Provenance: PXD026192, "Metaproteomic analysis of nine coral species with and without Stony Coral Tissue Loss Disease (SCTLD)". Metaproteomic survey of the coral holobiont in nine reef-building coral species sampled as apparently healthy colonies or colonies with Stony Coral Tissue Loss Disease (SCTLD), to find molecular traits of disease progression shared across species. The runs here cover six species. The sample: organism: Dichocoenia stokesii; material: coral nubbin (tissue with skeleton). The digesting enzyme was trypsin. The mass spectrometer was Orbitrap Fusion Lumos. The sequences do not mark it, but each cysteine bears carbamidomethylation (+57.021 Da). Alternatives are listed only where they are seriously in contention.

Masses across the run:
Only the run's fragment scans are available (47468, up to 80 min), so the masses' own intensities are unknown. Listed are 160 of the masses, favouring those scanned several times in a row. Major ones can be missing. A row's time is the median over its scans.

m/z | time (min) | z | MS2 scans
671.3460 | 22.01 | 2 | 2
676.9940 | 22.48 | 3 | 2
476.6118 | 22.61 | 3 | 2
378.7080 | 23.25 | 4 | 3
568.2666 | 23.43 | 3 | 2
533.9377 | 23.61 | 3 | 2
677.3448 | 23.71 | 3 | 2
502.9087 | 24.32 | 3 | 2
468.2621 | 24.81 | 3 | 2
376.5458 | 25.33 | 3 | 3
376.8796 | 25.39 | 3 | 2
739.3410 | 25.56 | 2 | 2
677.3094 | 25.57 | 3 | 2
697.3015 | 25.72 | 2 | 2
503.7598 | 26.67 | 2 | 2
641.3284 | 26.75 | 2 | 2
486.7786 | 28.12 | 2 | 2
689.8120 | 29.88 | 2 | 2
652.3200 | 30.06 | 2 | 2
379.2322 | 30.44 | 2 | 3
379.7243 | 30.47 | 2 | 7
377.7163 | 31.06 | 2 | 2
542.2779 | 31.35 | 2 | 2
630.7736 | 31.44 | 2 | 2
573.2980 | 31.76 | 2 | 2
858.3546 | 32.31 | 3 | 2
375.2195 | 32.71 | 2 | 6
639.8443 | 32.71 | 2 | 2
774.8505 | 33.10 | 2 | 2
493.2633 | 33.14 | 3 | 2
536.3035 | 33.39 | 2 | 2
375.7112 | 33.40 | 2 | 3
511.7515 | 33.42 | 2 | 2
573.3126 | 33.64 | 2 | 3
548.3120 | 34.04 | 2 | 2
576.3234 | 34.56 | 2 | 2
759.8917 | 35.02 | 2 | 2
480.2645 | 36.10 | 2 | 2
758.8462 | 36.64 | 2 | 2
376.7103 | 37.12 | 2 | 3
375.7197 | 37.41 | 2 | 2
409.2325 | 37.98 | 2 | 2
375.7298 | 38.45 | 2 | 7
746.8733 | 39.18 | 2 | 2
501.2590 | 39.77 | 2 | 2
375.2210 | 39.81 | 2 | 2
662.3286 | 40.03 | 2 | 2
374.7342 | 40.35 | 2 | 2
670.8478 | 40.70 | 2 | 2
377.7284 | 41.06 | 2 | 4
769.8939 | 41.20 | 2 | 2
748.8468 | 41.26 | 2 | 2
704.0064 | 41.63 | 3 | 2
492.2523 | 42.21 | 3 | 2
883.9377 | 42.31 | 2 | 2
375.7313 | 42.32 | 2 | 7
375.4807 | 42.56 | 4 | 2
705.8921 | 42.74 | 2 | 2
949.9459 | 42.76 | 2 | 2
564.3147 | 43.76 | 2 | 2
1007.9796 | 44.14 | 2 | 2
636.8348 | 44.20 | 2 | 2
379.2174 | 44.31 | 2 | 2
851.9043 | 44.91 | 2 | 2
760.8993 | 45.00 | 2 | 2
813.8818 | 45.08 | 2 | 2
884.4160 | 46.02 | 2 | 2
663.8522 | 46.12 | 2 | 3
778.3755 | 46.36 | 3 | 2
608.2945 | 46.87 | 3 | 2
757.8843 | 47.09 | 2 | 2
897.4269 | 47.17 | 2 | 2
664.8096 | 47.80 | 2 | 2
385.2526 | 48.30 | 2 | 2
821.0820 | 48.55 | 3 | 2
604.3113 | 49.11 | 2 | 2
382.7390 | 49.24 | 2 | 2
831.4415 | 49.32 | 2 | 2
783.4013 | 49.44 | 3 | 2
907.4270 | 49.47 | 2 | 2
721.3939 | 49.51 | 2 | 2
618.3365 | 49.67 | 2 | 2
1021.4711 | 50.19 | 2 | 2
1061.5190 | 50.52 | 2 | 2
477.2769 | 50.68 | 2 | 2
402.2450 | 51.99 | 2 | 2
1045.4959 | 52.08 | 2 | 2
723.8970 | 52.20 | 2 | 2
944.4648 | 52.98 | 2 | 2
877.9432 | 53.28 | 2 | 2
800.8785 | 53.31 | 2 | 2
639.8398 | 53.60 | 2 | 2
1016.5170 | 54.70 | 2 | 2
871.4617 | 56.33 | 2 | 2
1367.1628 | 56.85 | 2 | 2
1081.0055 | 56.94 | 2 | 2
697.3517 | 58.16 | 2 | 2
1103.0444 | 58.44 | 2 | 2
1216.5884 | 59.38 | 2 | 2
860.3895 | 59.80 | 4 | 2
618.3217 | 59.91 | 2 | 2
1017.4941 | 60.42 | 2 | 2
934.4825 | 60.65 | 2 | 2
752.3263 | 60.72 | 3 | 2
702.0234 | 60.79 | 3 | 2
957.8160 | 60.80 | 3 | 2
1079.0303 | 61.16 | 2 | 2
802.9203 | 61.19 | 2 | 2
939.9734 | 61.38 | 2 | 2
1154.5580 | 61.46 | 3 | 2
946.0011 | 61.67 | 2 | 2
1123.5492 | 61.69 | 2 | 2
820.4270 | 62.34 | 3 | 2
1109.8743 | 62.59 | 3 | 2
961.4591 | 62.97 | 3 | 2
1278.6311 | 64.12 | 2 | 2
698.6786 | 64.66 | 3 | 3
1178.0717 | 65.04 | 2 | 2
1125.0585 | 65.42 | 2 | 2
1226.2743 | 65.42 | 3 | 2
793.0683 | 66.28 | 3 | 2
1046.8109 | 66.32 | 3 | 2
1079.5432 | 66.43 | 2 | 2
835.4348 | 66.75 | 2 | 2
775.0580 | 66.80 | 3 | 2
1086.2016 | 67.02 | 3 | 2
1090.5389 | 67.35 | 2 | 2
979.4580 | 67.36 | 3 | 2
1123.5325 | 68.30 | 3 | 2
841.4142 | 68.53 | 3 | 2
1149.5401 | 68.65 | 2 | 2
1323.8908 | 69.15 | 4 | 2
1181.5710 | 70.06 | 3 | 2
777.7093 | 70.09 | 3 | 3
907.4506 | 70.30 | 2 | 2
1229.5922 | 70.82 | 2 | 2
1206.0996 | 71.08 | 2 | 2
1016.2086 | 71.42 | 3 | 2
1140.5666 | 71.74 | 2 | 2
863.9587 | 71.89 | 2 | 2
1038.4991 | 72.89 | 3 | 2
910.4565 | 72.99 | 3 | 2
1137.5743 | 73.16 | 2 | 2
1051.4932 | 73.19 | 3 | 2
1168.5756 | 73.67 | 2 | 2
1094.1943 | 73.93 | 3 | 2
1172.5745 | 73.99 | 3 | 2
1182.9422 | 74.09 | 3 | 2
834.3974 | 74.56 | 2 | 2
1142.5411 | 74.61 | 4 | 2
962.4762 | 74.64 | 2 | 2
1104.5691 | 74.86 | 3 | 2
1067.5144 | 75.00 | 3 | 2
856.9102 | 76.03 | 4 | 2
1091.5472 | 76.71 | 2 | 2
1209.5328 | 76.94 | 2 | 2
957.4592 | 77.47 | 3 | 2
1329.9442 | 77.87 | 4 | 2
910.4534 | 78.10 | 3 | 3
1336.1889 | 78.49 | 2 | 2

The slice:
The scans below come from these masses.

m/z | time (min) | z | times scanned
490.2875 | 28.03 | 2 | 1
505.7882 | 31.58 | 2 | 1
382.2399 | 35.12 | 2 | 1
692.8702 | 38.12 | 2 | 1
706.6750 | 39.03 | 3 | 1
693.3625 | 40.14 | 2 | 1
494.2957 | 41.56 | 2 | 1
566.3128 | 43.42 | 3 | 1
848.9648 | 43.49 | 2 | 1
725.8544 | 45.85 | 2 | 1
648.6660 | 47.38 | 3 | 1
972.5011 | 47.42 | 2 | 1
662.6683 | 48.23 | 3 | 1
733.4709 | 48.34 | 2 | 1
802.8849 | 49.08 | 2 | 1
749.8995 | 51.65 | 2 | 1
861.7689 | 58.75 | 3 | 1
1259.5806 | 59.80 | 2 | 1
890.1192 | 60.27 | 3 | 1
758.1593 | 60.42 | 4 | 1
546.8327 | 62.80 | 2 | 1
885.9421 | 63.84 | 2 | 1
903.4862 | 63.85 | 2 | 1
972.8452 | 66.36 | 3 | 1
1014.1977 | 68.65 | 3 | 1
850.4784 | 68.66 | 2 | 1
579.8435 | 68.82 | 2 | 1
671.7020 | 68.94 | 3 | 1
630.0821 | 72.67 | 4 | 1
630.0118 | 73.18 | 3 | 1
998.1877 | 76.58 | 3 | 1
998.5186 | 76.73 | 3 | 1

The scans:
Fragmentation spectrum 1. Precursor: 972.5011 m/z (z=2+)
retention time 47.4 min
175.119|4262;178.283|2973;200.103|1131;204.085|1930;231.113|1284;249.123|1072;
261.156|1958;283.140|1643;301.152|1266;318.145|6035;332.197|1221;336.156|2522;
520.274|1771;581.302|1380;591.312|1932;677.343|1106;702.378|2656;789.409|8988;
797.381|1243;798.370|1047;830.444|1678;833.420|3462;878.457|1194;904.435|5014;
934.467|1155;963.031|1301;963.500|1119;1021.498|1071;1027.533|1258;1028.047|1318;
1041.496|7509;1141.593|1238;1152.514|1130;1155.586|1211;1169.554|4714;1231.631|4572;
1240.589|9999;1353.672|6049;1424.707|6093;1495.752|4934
Peak labels: no ion series assigned
Peptide matches: no peptide assigned

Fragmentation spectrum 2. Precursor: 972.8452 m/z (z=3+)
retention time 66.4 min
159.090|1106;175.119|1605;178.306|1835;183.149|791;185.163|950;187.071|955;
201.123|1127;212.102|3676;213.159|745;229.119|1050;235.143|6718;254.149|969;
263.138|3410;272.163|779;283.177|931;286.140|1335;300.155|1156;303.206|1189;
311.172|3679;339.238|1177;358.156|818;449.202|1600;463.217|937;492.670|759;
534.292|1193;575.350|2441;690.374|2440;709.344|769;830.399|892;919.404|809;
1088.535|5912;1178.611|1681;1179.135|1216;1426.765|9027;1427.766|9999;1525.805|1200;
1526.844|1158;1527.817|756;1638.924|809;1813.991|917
Peak labels: no ion series assigned
Peptide matches: unidentified

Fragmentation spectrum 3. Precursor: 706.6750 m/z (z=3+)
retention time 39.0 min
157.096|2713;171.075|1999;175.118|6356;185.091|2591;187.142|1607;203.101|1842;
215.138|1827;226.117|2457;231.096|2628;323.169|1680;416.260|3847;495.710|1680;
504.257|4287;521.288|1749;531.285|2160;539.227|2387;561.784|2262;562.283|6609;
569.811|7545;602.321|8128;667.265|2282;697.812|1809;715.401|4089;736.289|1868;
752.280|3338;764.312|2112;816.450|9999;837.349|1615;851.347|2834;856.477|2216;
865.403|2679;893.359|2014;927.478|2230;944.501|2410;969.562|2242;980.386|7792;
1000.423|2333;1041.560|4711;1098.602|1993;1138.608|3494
Peak labels: 175.118: y1 | 416.260: y3 | 531.285: y4 | 602.321: y5 | 715.401: y6 | 816.450: y7 | 944.501: y8 | 1041.560: y9 | 521.288: y9(2+) | 1138.608: y10 | 569.811: y10(2+) | 185.091: b2 | 752.280: b7 | 851.347: b8 | 980.386: b9 | 539.227: b10(2+) | 927.478: y8-17 | 157.096: a2 | 187.142: internal TI-28 | 215.138: internal TI | 226.117: internal PQ | 323.169: internal PPQ
Peptide matches:
#1 SPEAN[+0.9840]DHVEPPQTIADQIR [90%]

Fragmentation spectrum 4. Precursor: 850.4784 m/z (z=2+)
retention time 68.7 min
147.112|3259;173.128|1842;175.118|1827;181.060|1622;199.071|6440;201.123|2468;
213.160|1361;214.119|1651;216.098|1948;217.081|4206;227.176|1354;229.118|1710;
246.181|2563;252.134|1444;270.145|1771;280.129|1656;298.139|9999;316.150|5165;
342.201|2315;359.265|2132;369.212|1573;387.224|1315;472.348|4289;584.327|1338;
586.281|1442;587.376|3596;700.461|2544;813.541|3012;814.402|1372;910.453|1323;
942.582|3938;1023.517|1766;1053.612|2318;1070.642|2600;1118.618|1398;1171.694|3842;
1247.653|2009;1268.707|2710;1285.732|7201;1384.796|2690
Peak labels: 147.112: y1 | 246.181: y2 | 359.265: y3 | 472.348: y4 | 587.376: y5 | 700.461: y6 | 813.541: y7 | 942.582: y8 | 1070.642: y9 | 1171.694: y10 | 1285.732: y11 | 1384.796: y12 | 217.081: b2 | 316.150: b3 | 1053.612: y9-17 | 1268.707: y11-17 | 199.071: b2-18 | 298.139: b3-18 | 201.123: internal LD-28 | 213.160: internal LV | 214.119: internal VN | 216.098: internal NT | 227.176: internal LL | 229.118: internal LD | 342.201: internal LLD
Peptide matches:
#1 ESVVNTQELLDLLVK [99%]

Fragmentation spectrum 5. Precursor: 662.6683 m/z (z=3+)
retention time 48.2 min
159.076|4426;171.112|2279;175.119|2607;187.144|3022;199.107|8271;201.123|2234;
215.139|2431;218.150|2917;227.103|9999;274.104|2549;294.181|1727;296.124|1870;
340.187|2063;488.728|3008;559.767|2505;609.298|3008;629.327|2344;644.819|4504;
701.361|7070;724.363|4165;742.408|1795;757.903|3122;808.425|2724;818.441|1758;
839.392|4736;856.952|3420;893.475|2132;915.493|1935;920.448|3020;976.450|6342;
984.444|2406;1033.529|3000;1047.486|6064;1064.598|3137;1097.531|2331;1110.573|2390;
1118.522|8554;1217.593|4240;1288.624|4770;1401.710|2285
Peak labels: 175.119: y1 | 724.363: y6 | 839.392: y7 | 976.450: y8 | 488.728: y8(2+) | 1047.486: y9 | 1118.522: y10 | 559.767: y10(2+) | 1217.593: y11 | 609.298: y11(2+) | 1288.624: y12 | 644.819: y12(2+) | 1401.710: y13 | 701.361: y13(2+) | 757.903: y14(2+) | 808.425: y15(2+) | 856.952: y16(2+) | 159.076: b2 | 274.104: b3 | 171.112: internal AV | 187.144: internal TI-28 | 199.107: internal PT | 215.139: internal TI
Peptide matches:
#1 SADPTILAVAAHDTGEYVR [99%]

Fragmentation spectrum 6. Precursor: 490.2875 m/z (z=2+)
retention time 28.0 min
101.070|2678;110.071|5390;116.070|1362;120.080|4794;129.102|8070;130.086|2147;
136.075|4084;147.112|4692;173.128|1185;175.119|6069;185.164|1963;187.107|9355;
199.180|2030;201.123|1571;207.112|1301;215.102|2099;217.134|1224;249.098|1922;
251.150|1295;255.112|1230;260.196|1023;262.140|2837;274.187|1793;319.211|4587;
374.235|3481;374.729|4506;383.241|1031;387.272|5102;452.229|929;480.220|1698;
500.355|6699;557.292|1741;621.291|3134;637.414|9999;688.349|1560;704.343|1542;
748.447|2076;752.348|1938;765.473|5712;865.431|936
Peak labels: 175.119: y1 | 274.187: y2 | 387.272: y3 | 500.355: y4 | 637.414: y5 | 319.211: y5(2+) | 765.473: y6 | 383.241: y6(2+) | 215.102: b2 | 480.220: b4 | 748.447: y6-17 | 374.729: y6-17(2+) | 187.107: a2 | 251.150: internal HL | 101.070: imm(Q) | 110.071: imm(H)
Peptide matches:
#1 DVQHLIVR [50%]
#2 DVQHIIVR [50%]
I/L variants: identical fragment masses.

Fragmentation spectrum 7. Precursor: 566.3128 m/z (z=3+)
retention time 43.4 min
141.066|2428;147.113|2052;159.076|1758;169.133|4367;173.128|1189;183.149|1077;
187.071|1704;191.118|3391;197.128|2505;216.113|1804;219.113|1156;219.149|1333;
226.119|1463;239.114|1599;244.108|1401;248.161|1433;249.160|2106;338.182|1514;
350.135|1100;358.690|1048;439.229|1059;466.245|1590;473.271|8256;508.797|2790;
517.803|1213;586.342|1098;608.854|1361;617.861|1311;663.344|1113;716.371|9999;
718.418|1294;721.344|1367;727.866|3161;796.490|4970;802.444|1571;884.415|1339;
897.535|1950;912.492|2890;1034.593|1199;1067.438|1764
Peak labels: 147.113: y1 | 248.161: y2 | 473.271: y4 | 796.490: y7 | 897.535: y8 | 1034.593: y9 | 517.803: y9(2+) | 617.861: y11(2+) | 187.071: b2 | 350.135: b3 | 508.797: y9-18(2+) | 608.854: y11-18(2+) | 159.076: a2 | 226.119: internal PQ | 239.114: internal HT | 338.182: internal TVH | 439.229: internal TVHT
Peptide matches:
#1 ADYITVHTPLIPQTK [99%]

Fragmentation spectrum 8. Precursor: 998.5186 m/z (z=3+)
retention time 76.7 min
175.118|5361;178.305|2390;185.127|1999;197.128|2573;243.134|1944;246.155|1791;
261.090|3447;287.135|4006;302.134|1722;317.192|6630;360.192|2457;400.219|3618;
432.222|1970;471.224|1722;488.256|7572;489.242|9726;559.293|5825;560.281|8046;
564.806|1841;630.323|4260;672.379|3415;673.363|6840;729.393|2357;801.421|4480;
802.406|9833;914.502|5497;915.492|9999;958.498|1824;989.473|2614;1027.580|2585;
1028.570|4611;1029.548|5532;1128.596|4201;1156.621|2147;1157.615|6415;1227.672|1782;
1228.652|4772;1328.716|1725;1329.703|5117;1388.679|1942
Peak labels: 175.118: y1 | 246.155: y2 | 317.192: y3 | 432.222: y4 | 489.242: y5 | 560.281: y6 | 673.363: y7 | 802.406: y8 | 915.492: y9 | 1028.570: y10 | 1157.615: y11 | 1228.652: y12 | 1329.703: y13 | 185.127: b2 | 400.219: b5 | 958.498: b10 | 1029.548: b11 | 1128.596: b12 | 1388.679: b14 | 197.128: internal PV | 243.134: internal EI | 261.090: internal ME | 287.135: internal ASGA | 302.134: internal TAE | 360.192: internal PVY | 630.323: internal PVYQAA
Peptide matches:
#1 IASGAPVYQAAVMEYLTAEILELAGN[+0.9840]AAR [98%]

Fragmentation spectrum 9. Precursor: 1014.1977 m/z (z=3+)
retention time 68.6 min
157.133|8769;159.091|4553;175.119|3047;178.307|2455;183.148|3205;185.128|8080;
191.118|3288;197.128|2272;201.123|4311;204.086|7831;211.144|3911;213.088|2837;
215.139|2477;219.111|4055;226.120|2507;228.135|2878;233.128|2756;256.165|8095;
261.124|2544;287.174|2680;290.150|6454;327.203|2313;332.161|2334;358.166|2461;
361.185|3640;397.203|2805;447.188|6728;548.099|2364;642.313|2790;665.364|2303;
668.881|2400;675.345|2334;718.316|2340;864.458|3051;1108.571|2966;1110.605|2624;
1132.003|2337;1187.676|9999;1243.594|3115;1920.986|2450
Peak labels: no ion series assigned
Peptide matches: none found

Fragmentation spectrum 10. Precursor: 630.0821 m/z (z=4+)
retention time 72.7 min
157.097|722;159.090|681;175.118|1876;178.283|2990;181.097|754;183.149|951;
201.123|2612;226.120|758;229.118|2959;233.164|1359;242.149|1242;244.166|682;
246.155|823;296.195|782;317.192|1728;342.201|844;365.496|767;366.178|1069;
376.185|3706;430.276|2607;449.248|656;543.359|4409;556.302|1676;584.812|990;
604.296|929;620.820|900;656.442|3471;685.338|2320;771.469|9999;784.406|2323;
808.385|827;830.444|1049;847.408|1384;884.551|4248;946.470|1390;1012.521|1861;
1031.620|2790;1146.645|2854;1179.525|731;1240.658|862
Peak labels: 175.118: y1 | 556.302: y4 | 685.338: y5 | 229.118: y5(3+) | 784.406: y6 | 449.248: y7(2+) | 1012.521: y8 | 584.812: y10(2+) | 242.149: b2 | 946.470: y17-18(2+) | 342.201: internal LVE | 366.178: internal VEH
Peptide matches:
#1 LQVEHPITEMVAGVDLVEHMIR at M+1 [90%]

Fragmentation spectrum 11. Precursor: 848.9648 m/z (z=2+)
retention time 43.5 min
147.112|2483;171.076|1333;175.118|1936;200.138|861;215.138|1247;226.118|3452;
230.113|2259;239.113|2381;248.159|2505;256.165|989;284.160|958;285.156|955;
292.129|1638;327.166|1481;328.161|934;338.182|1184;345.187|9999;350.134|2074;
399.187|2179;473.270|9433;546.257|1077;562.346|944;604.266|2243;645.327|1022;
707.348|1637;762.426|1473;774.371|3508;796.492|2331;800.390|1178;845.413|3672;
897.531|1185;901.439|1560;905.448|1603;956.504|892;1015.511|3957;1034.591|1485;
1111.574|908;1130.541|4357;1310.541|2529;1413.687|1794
Same neutral mass as scan 7, at another charge and at about the same time. Recurring here: that scan's b3, y1, y2, y4, y7, y8 and y9.
Peak labels: 147.112: y1 | 248.159: y2 | 473.270: y4 | 796.492: y7 | 897.531: y8 | 1034.591: y9 | 350.134: b3 | 800.390: b7 | 901.439: b8 | 1111.574: b10 | 546.257: b5-18 | 645.327: b6-18 | 327.166: internal PQT | 338.182: internal TVH
Peptide matches:
#1 ADYITVHTPLIPQTK [99%]

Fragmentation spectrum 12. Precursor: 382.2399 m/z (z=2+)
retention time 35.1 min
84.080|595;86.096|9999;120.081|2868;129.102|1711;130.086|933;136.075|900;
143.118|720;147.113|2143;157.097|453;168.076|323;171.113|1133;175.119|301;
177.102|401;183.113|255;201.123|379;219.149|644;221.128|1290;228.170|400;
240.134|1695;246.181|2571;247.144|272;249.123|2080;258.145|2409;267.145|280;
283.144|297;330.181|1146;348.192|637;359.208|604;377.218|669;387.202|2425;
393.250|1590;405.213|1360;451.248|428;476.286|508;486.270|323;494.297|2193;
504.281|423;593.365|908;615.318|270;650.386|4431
Peak labels: 147.113: y1 | 246.181: y2 | 393.250: y3 | 593.365: y5 | 650.386: y6 | 171.113: b2 | 258.145: b3 | 129.102: y1-18 | 130.086: y1-17 | 228.170: y2-18 | 240.134: b3-18 | 143.118: a2 | 183.113: internal SL-18 | 201.123: internal SL | 219.149: internal FV-28 | 247.144: internal FV | 330.181: internal SLF-18 | 348.192: internal SLF | 405.213: internal GSLF | 84.080: imm(K-17) | 86.096: imm(L/I) | 120.081: imm(F)
Peptide matches:
#1 LGSLFVK [90%]

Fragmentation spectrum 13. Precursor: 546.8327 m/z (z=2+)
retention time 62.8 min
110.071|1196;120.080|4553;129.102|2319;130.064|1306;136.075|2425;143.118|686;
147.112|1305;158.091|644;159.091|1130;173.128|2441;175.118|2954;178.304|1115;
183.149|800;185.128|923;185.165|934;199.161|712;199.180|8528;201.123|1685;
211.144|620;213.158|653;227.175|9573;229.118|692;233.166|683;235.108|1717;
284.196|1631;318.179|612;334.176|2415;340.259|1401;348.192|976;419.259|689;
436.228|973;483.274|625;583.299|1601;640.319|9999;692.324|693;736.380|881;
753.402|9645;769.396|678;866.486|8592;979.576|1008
Peak labels: 175.118: y1 | 436.228: y3 | 583.299: y4 | 640.319: y5 | 753.402: y6 | 866.486: y7 | 979.576: y8 | 227.175: b2 | 340.259: b3 | 158.091: y1-17 | 736.380: y6-17 | 199.180: a2 | 284.196: internal ILG | 318.179: internal LGF | 120.080: imm(F)
Peptide matches:
#1 LLILGFFNR [99%]

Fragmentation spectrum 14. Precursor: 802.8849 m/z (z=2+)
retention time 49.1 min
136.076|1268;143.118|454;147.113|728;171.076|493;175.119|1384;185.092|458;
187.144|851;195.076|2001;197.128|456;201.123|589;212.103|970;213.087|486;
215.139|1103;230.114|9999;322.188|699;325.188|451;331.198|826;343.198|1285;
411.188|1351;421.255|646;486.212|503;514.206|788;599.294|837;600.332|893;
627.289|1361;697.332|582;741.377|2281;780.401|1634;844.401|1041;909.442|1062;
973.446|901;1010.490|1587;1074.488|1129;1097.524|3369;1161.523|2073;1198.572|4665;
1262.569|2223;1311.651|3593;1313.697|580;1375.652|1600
Peak labels: 175.119: y1 | 322.188: y2 | 421.255: y3 | 697.332: y5 | 844.401: y6 | 973.446: y7 | 1074.488: y8 | 1161.523: y9 | 1262.569: y10 | 1375.652: y11 | 230.114: b2 | 343.198: b3 | 780.401: y6-64 | 909.442: y7-64 | 1010.490: y8-64 | 1097.524: y9-64 | 1198.572: y10-64 | 1311.651: y11-64 | 212.103: b2-18 | 213.087: b2-17 | 325.188: b3-18 | 187.144: internal LT-28 | 197.128: internal LT-18 | 215.139: internal LT
Peptide matches:
#1 TQLTSTEFM[+15.9949]EVFR [99%]

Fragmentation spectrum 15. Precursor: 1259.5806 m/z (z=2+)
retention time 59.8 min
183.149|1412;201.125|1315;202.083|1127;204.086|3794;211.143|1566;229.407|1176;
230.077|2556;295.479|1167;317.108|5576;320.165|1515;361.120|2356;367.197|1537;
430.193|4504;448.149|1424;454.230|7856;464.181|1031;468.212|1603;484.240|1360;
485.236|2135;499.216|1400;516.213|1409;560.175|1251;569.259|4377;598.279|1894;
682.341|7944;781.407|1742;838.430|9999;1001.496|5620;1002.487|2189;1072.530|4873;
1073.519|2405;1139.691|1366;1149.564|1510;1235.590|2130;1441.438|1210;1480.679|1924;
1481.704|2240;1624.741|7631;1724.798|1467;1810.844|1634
Peak labels: 367.197: y3 | 454.230: y4 | 569.259: y5 | 682.341: y6 | 781.407: y7 | 838.430: y8 | 1001.496: y9 | 1072.530: y10 | 1235.590: y11 | 1480.679: y14 | 1624.741: y16 | 1810.844: y18 | 201.125: b2 | 430.193: b4 | 202.083: internal SN | 230.077: internal ND | 317.108: internal SND | 361.120: internal NDM | 448.149: internal SNDM | 499.216: internal TYAY
Peptide matches:
#1 LSNDMFSVGSGSTYAYGVLDSGYK [99%]

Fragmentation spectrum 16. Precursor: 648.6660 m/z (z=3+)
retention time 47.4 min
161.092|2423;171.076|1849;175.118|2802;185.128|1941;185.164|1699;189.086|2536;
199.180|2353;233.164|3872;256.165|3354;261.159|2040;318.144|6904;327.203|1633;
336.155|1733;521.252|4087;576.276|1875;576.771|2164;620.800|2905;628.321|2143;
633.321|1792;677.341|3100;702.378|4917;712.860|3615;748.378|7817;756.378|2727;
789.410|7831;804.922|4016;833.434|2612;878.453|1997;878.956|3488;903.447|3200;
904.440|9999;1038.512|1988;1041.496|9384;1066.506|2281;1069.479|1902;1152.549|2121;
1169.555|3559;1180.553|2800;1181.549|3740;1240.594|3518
Peak labels: no ion series assigned
Peptide matches: no confident match

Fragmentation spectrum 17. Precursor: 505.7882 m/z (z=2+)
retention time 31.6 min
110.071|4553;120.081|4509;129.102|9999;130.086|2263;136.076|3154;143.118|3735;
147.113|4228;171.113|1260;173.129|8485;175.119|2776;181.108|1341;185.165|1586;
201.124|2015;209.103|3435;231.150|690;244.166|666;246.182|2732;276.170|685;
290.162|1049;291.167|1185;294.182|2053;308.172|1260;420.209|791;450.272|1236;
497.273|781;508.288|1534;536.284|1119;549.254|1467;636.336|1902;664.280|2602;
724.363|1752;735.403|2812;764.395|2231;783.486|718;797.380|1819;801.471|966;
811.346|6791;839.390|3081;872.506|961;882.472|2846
Peak labels: 147.113: y1 | 294.182: y2 | 450.272: y4 | 636.336: y6 | 735.403: y7 | 882.472: y8 | 276.170: b2 | 129.102: y1-18 | 130.086: y1-17 | 497.273: precursor-17(2+) | 120.081: imm(F)
Peptide matches:
#1 KFVADGVFK [99%]

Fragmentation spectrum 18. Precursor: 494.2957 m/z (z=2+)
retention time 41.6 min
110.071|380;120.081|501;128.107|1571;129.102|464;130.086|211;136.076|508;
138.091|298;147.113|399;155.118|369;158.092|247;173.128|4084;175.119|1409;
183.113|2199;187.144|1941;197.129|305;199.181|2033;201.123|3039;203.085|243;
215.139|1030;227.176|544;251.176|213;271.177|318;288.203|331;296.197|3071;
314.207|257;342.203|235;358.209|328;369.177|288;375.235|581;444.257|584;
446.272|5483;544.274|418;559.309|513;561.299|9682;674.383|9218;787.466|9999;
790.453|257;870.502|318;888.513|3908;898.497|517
Peak labels: 175.119: y1 | 288.203: y2 | 375.235: y3 | 446.272: y4 | 561.299: y5 | 674.383: y6 | 787.466: y7 | 888.513: y8 | 201.123: b2 | 314.207: b3 | 158.092: y1-17 | 271.177: y2-17 | 358.209: y3-17 | 544.274: y5-17 | 870.502: y8-18 | 183.113: b2-18 | 296.197: b3-18 | 173.128: a2 | 187.144: internal TL-28 | 197.129: internal TL-18 | 199.181: internal LI-28 | 215.139: internal TL | 227.176: internal LI | 342.203: internal LID
Peptide matches:
#1 VTLIDASLR [99%]

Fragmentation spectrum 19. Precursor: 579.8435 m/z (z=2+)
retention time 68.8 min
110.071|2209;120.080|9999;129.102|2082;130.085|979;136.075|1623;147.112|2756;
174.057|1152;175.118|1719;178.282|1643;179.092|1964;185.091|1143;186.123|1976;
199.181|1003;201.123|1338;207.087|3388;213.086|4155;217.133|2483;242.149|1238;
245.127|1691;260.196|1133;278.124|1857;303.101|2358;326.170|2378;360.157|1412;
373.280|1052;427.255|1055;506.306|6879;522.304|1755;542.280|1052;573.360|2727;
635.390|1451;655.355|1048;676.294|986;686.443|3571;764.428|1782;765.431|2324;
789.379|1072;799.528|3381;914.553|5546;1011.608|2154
Peak labels: 147.112: y1 | 260.196: y2 | 373.280: y3 | 573.360: y5 | 686.443: y6 | 799.528: y7 | 914.553: y8 | 1011.608: y9 | 506.306: y9(2+) | 245.127: b2 | 360.157: b3 | 129.102: y1-18 | 130.085: y1-17 | 217.133: a2 | 185.091: internal PD-28 | 213.086: internal PD | 326.170: internal PDL | 427.255: internal LIAE | 120.080: imm(F)
Peptide matches:
#1 FPDLIAELLK [99%]

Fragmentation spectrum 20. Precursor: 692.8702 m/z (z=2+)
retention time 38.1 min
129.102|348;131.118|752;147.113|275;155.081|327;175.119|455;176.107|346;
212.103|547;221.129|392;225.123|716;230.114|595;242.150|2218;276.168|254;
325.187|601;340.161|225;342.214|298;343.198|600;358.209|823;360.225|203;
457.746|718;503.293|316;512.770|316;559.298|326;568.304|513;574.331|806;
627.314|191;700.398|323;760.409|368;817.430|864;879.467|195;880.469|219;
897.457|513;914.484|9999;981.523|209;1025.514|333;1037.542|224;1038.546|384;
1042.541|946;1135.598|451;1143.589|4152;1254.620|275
Peak labels: 175.119: y1 | 503.293: y4 | 574.331: y5 | 760.409: y6 | 817.430: y7 | 914.484: y8 | 457.746: y8(2+) | 1042.541: y9 | 1143.589: y10 | 242.150: b2 | 343.198: b3 | 568.304: b5 | 897.457: y8-17 | 1025.514: y9-17 | 512.770: y9-18(2+) | 1254.620: y11-17 | 225.123: b2-17 | 325.187: b3-18 | 155.081: internal PG | 212.103: internal QT-18 | 230.114: internal QT
Peptide matches:
#1 IQTQPGWANTLR [99%]

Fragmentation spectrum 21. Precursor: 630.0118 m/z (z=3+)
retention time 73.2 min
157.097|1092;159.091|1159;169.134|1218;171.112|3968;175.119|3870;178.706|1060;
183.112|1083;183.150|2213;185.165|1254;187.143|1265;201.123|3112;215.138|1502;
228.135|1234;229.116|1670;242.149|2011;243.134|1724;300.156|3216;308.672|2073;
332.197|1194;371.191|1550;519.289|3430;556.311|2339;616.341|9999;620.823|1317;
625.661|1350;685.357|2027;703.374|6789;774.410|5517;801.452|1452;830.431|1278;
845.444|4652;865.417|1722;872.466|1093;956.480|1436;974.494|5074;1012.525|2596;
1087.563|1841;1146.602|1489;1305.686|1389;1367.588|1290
Peak labels: 175.119: y1 | 519.289: y5 | 616.341: y6 | 308.672: y6(2+) | 703.374: y7 | 774.410: y8 | 845.444: y9 | 974.494: y10 | 1087.563: y11 | 1305.686: y13 | 171.112: b2 | 300.156: b3 | 371.191: b4 | 801.452: b8 | 685.357: y7-18 | 956.480: y10-18 | 183.112: internal SI-18 | 201.123: internal SI | 215.138: internal LE-28 | 243.134: internal LE | 332.197: internal LAF
Peptide matches:
#1 GLEAVLAFLEAASPSISGR [99%]

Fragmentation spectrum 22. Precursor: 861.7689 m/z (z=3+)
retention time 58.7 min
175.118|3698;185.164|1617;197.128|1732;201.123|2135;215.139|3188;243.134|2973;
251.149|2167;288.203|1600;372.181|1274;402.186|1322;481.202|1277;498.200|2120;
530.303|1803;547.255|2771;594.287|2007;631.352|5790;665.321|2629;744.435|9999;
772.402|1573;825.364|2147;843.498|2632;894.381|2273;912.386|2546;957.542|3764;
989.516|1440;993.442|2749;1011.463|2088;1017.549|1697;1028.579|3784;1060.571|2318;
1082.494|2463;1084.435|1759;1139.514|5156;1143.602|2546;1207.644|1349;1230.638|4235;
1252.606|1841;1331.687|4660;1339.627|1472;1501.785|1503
Peak labels: 175.118: y1 | 288.203: y2 | 530.303: y4 | 631.352: y5 | 744.435: y6 | 843.498: y7 | 957.542: y8 | 1028.579: y9 | 1143.602: y10 | 1230.638: y11 | 1331.687: y12 | 1501.785: y14 | 251.149: b2 | 481.202: b4 | 594.287: b5 | 665.321: b6 | 825.364: b7 | 912.386: b8 | 1011.463: b9 | 1082.494: b10 | 1139.514: b11 | 1252.606: b12 | 894.381: b8-18 | 993.442: b9-18 | 197.128: internal IT-18 | 215.139: internal IT
Peptide matches:
#1 LHDDLACSVAGITSDANVLTNQLR [99%]

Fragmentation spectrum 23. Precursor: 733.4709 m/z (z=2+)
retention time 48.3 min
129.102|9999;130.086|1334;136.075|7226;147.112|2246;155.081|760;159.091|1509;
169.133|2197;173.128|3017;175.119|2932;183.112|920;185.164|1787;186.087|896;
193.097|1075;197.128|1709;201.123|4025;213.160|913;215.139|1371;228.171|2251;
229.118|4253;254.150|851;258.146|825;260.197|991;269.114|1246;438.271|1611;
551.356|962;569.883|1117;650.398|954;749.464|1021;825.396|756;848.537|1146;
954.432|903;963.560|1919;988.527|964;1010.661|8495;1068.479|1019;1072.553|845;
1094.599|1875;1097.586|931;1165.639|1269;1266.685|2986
Peak labels: 147.112: y1 | 260.197: y2 | 1010.661: y10 | 569.883: y11(2+) | 229.118: b2 | 129.102: y1-18 | 130.086: y1-17 | 438.271: b4-18 | 201.123: a2 | 254.150: internal PGV | 551.356: internal PGVIAI
Peptide matches:
#1 EVVKPGVIAISLIK [90%]
Probably mixed in: TVTAMDVVYALKR (2+, m/z 733.91): 175.119: y1 | 650.398: y5 | 749.464: y6 | 848.537: y7 | 963.560: y8 | 1094.599: y9 | 1165.639: y10 | 1266.685: y11

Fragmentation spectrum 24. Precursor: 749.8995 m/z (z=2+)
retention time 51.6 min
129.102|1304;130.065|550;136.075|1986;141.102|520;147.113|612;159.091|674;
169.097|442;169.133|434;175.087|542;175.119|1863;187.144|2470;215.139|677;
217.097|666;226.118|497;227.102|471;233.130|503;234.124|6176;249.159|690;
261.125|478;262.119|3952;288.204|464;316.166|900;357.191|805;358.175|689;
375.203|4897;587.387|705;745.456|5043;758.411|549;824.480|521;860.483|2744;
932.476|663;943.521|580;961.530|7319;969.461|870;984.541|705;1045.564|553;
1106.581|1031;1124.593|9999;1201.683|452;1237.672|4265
Peak labels: 175.119: y1 | 288.204: y2 | 587.387: y5 | 745.456: y7 | 860.483: y8 | 961.530: y9 | 1124.593: y10 | 1237.672: y11 | 262.119: b2 | 375.203: b3 | 943.521: y9-18 | 1106.581: y10-18 | 357.191: b3-18 | 358.175: b3-17 | 234.124: a2 | 136.075: imm(Y)
Peptide matches:
#1 NFLYTN[+0.9840]GTSVIIR [99%]

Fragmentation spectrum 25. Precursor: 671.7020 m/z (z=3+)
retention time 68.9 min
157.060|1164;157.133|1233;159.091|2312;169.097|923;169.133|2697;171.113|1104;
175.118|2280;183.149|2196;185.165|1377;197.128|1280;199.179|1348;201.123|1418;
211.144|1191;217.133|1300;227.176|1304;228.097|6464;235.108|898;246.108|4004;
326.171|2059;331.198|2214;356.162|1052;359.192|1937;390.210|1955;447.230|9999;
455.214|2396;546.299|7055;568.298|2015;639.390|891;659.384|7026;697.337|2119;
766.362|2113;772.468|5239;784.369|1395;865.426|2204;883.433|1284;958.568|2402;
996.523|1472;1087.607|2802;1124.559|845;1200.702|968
Peak labels: 175.118: y1 | 390.210: y4 | 447.230: y5 | 546.299: y6 | 659.384: y7 | 772.468: y8 | 958.568: y10 | 1087.607: y11 | 1200.702: y12 | 246.108: b3 | 359.192: b4 | 157.060: b2-18 | 228.097: b3-18 | 331.198: a4 | 183.149: internal IP-28 | 199.179: internal IL-28 | 211.144: internal IP | 227.176: internal IL | 326.171: internal PLD | 455.214: internal PLDE | 568.298: internal PLDEI | 697.337: internal PLDEIE
Peptide matches:
#1 SSAIPLDEIESVILVGGGTR [99%]

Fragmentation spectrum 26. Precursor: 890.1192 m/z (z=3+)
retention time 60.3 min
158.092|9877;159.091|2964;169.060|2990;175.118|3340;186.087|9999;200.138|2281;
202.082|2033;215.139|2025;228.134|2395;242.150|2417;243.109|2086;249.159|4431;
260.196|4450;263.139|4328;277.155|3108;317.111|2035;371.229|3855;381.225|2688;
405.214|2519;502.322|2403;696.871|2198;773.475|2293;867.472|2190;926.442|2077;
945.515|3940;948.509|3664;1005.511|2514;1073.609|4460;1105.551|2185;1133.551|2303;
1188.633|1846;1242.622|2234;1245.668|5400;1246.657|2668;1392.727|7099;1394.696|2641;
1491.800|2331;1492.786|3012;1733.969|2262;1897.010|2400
Peak labels: 260.196: y2 | 502.322: y4 | 945.515: y9 | 1073.609: y10 | 1188.633: y11 | 1245.668: y12 | 1392.727: y13 | 696.871: y13(2+) | 1491.800: y14 | 948.509: y17(2+) | 186.087: b2 | 243.109: b3 | 371.229: y3-18 | 169.060: b2-17 | 158.092: a2 | 200.138: internal NI-28 | 202.082: internal SN | 228.134: internal NI | 242.150: internal LQ | 249.159: internal IY-28 | 277.155: internal IY | 405.214: internal YLQ
Peptide matches:
#1 NAGTDSNIYLQVFGDKGD[+14.0157]TGVIELK [35%]

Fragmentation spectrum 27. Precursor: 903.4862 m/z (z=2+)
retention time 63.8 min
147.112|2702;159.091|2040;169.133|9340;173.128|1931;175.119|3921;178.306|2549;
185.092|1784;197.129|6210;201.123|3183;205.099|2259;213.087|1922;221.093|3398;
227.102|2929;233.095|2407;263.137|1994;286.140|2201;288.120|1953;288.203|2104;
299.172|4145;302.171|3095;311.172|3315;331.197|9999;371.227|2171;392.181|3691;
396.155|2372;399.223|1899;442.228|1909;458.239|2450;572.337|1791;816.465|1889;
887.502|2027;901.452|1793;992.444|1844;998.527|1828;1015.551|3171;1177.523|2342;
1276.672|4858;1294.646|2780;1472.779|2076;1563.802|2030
Peak labels: 147.112: y1 | 331.197: y3 | 572.337: y5 | 816.465: y7 | 887.502: y8 | 1015.551: y9 | 1276.672: y11 | 1472.779: y13 | 221.093: b2 | 442.228: y4-17 | 998.527: y9-17 | 901.452: b8-18 | 311.172: internal PVN | 458.239: internal PVNF
Peptide matches:
#1 YGLPVNFQAMLLQPSK [99%]

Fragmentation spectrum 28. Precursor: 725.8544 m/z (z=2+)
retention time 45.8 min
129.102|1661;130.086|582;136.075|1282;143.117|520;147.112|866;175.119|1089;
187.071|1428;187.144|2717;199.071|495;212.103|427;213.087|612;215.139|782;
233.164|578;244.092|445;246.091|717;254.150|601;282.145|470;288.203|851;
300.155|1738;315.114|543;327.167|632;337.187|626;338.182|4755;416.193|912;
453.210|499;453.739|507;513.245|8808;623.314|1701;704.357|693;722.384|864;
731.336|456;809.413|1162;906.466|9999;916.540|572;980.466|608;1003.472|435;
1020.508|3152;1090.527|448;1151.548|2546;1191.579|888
Peak labels: 175.119: y1 | 338.182: y2 | 453.210: y3 | 623.314: y5 | 722.384: y6 | 809.413: y7 | 906.466: y8 | 453.739: y8(2+) | 1020.508: y9 | 1151.548: y10 | 187.071: b2 | 300.155: b3 | 282.145: b3-18 | 212.103: internal NP | 246.091: internal MN | 416.193: internal GIMN | 136.075: imm(Y)
Peptide matches:
#1 EGIMNPSVGLDYR [99%]

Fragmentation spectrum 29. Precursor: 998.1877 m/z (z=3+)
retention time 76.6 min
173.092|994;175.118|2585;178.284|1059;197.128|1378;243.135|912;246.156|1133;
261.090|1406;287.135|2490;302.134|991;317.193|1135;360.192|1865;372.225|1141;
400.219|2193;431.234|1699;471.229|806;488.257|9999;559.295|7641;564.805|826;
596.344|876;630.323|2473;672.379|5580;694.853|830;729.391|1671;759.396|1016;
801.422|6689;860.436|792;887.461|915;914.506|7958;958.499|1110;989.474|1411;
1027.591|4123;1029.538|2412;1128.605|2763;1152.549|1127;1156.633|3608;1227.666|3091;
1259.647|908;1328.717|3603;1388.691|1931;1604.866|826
Relative to scan 8, the neutral mass is about 0.99 Da lighter. The peaks in common include that scan's b5, b10, b11, b12, b14, y1, y2 and y3. Moved by the same mass: scan 8's y4 to 431.234, y5 to 488.257, y6 to 559.295, y7 to 672.379, y8 to 801.422.
Peak labels: 175.118: y1 | 246.156: y2 | 317.193: y3 | 431.234: y4 | 488.257: y5 | 559.295: y6 | 672.379: y7 | 801.422: y8 | 914.506: y9 | 1027.591: y10 | 1156.633: y11 | 1227.666: y12 | 1328.717: y13 | 1604.866: y15 | 400.219: b5 | 596.344: b7 | 887.461: b9 | 958.499: b10 | 1029.538: b11 | 1128.605: b12 | 1259.647: b13 | 1388.691: b14 | 471.229: y5-17 | 372.225: a5 | 173.092: internal TA | 197.128: internal PV | 243.135: internal EI | 261.090: internal ME | 287.135: internal ASGA | 302.134: internal TAE | 360.192: internal PVY | 630.323: internal PVYQAA
Peptide matches:
#1 IASGAPVYQAAVMEYLTAEILELAGNAAR [99%]

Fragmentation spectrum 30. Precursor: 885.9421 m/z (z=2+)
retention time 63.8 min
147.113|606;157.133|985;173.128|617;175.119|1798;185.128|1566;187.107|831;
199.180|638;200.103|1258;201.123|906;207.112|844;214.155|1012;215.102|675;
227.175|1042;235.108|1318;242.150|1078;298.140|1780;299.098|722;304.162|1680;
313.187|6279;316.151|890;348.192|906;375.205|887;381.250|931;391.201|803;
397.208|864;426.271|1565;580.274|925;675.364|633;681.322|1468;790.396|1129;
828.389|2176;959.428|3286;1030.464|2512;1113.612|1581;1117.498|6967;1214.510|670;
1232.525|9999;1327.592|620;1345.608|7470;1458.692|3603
Peak labels: 175.119: y1 | 304.162: y2 | 580.274: y4 | 681.322: y5 | 828.389: y6 | 959.428: y7 | 1030.464: y8 | 1117.498: y9 | 1232.525: y10 | 1345.608: y11 | 1458.692: y12 | 185.128: b2 | 313.187: b3 | 426.271: b4 | 1214.510: y10-18 | 1327.592: y11-18 | 157.133: a2 | 199.180: internal LL-28 | 200.103: internal AQ | 214.155: internal QL-28 | 227.175: internal LL | 242.150: internal QL | 298.140: internal LDS-18 | 316.151: internal LDS
Peptide matches:
#1 LAQLLDSAMFTFEER [99%]

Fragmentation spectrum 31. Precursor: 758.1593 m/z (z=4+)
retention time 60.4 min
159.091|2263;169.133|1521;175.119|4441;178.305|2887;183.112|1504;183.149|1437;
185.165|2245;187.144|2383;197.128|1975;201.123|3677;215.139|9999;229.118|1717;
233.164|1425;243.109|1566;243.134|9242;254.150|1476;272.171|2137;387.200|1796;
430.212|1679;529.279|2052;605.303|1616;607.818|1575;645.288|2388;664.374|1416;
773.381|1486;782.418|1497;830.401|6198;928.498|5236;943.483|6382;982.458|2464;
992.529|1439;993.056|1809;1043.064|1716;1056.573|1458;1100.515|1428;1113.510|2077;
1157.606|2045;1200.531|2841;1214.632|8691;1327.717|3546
Peak labels: 175.119: y1 | 387.200: y3 | 645.288: y5 | 773.381: y6 | 830.401: y7 | 943.483: y8 | 1056.573: y9 | 1157.606: y10 | 1214.632: y11 | 607.818: y11(2+) | 1327.717: y12 | 664.374: y12(2+) | 993.056: y18(2+) | 243.134: b2 | 215.139: a2 | 183.112: internal VT-18 | 201.123: internal VT | 229.118: internal EV | 243.109: internal NQ
Peptide matches:
#1 LEVNNQFVTLPAYNVIGTILGKEEPDR [90%]

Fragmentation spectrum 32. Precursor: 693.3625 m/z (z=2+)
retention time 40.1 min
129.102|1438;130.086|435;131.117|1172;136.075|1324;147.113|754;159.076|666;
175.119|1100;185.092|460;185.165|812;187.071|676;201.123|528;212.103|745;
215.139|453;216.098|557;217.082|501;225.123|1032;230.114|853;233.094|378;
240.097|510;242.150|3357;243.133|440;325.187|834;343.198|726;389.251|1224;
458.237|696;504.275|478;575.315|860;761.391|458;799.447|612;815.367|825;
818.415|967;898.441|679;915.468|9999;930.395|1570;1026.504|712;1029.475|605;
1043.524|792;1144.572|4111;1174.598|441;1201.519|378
Compared with scan 20, the neutral mass is about 0.98 Da heavier. Recurring here: that scan's b2, b3 and y1. Shifted by that mass: scan 20's y4 to 504.275, y5 to 575.315, y6 to 761.391, y7 to 818.415, y8 to 915.468.
Peak labels: 175.119: y1 | 389.251: y3 | 504.275: y4 | 575.315: y5 | 761.391: y6 | 818.415: y7 | 915.468: y8 | 458.237: y8(2+) | 1043.524: y9 | 1144.572: y10 | 242.150: b2 | 343.198: b3 | 898.441: y8-17 | 1026.504: y9-17 | 225.123: b2-17 | 325.187: b3-18 | 159.076: internal AN[+0.9840]-28 | 187.071: internal AN[+0.9840] | 212.103: internal QT-18 | 215.139: internal TL | 217.082: internal N[+0.9840]T | 230.114: internal QT
Peptide matches:
#1 IQTQPGWAN[+0.9840]TLR [99%]

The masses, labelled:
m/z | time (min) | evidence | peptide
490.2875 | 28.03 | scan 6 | DVQHLIVR (I or L uncertain)
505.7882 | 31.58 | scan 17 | KFVADGVFK
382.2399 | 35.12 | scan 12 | LGSLFVK
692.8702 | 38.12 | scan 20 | IQTQPGWANTLR
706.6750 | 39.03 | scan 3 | SPEAN[+0.9840]DHVEPPQTIADQIR
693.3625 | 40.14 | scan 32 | IQTQPGWAN[+0.9840]TLR
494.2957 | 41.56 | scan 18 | VTLIDASLR
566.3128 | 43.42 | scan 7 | ADYITVHTPLIPQTK
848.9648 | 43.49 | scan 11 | ADYITVHTPLIPQTK
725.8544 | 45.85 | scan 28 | EGIMNPSVGLDYR
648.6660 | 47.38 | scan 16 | unlabelled
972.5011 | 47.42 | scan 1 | unlabelled
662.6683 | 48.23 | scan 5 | SADPTILAVAAHDTGEYVR
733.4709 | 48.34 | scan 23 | EVVKPGVIAISLIK
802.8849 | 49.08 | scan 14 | TQLTSTEFM[+15.9949]EVFR
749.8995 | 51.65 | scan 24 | NFLYTN[+0.9840]GTSVIIR
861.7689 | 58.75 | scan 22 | LHDDLACSVAGITSDANVLTNQLR
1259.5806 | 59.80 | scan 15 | LSNDMFSVGSGSTYAYGVLDSGYK
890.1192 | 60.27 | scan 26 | NAGTDSNIYLQVFGDKGD[+14.0157]TGVIELK (only a guess)
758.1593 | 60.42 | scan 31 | LEVNNQFVTLPAYNVIGTILGKEEPDR
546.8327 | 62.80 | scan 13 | LLILGFFNR
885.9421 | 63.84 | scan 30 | LAQLLDSAMFTFEER
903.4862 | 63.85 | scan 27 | YGLPVNFQAMLLQPSK
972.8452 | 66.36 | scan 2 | unlabelled
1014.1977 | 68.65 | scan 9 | unlabelled
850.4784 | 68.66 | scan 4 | ESVVNTQELLDLLVK
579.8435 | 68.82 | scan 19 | FPDLIAELLK
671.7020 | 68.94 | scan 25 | SSAIPLDEIESVILVGGGTR
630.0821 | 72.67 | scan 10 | LQVEHPITEMVAGVDLVEHMIR at M+1
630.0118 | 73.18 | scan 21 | GLEAVLAFLEAASPSISGR
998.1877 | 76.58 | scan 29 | IASGAPVYQAAVMEYLTAEILELAGNAAR
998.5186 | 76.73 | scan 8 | IASGAPVYQAAVMEYLTAEILELAGN[+0.9840]AAR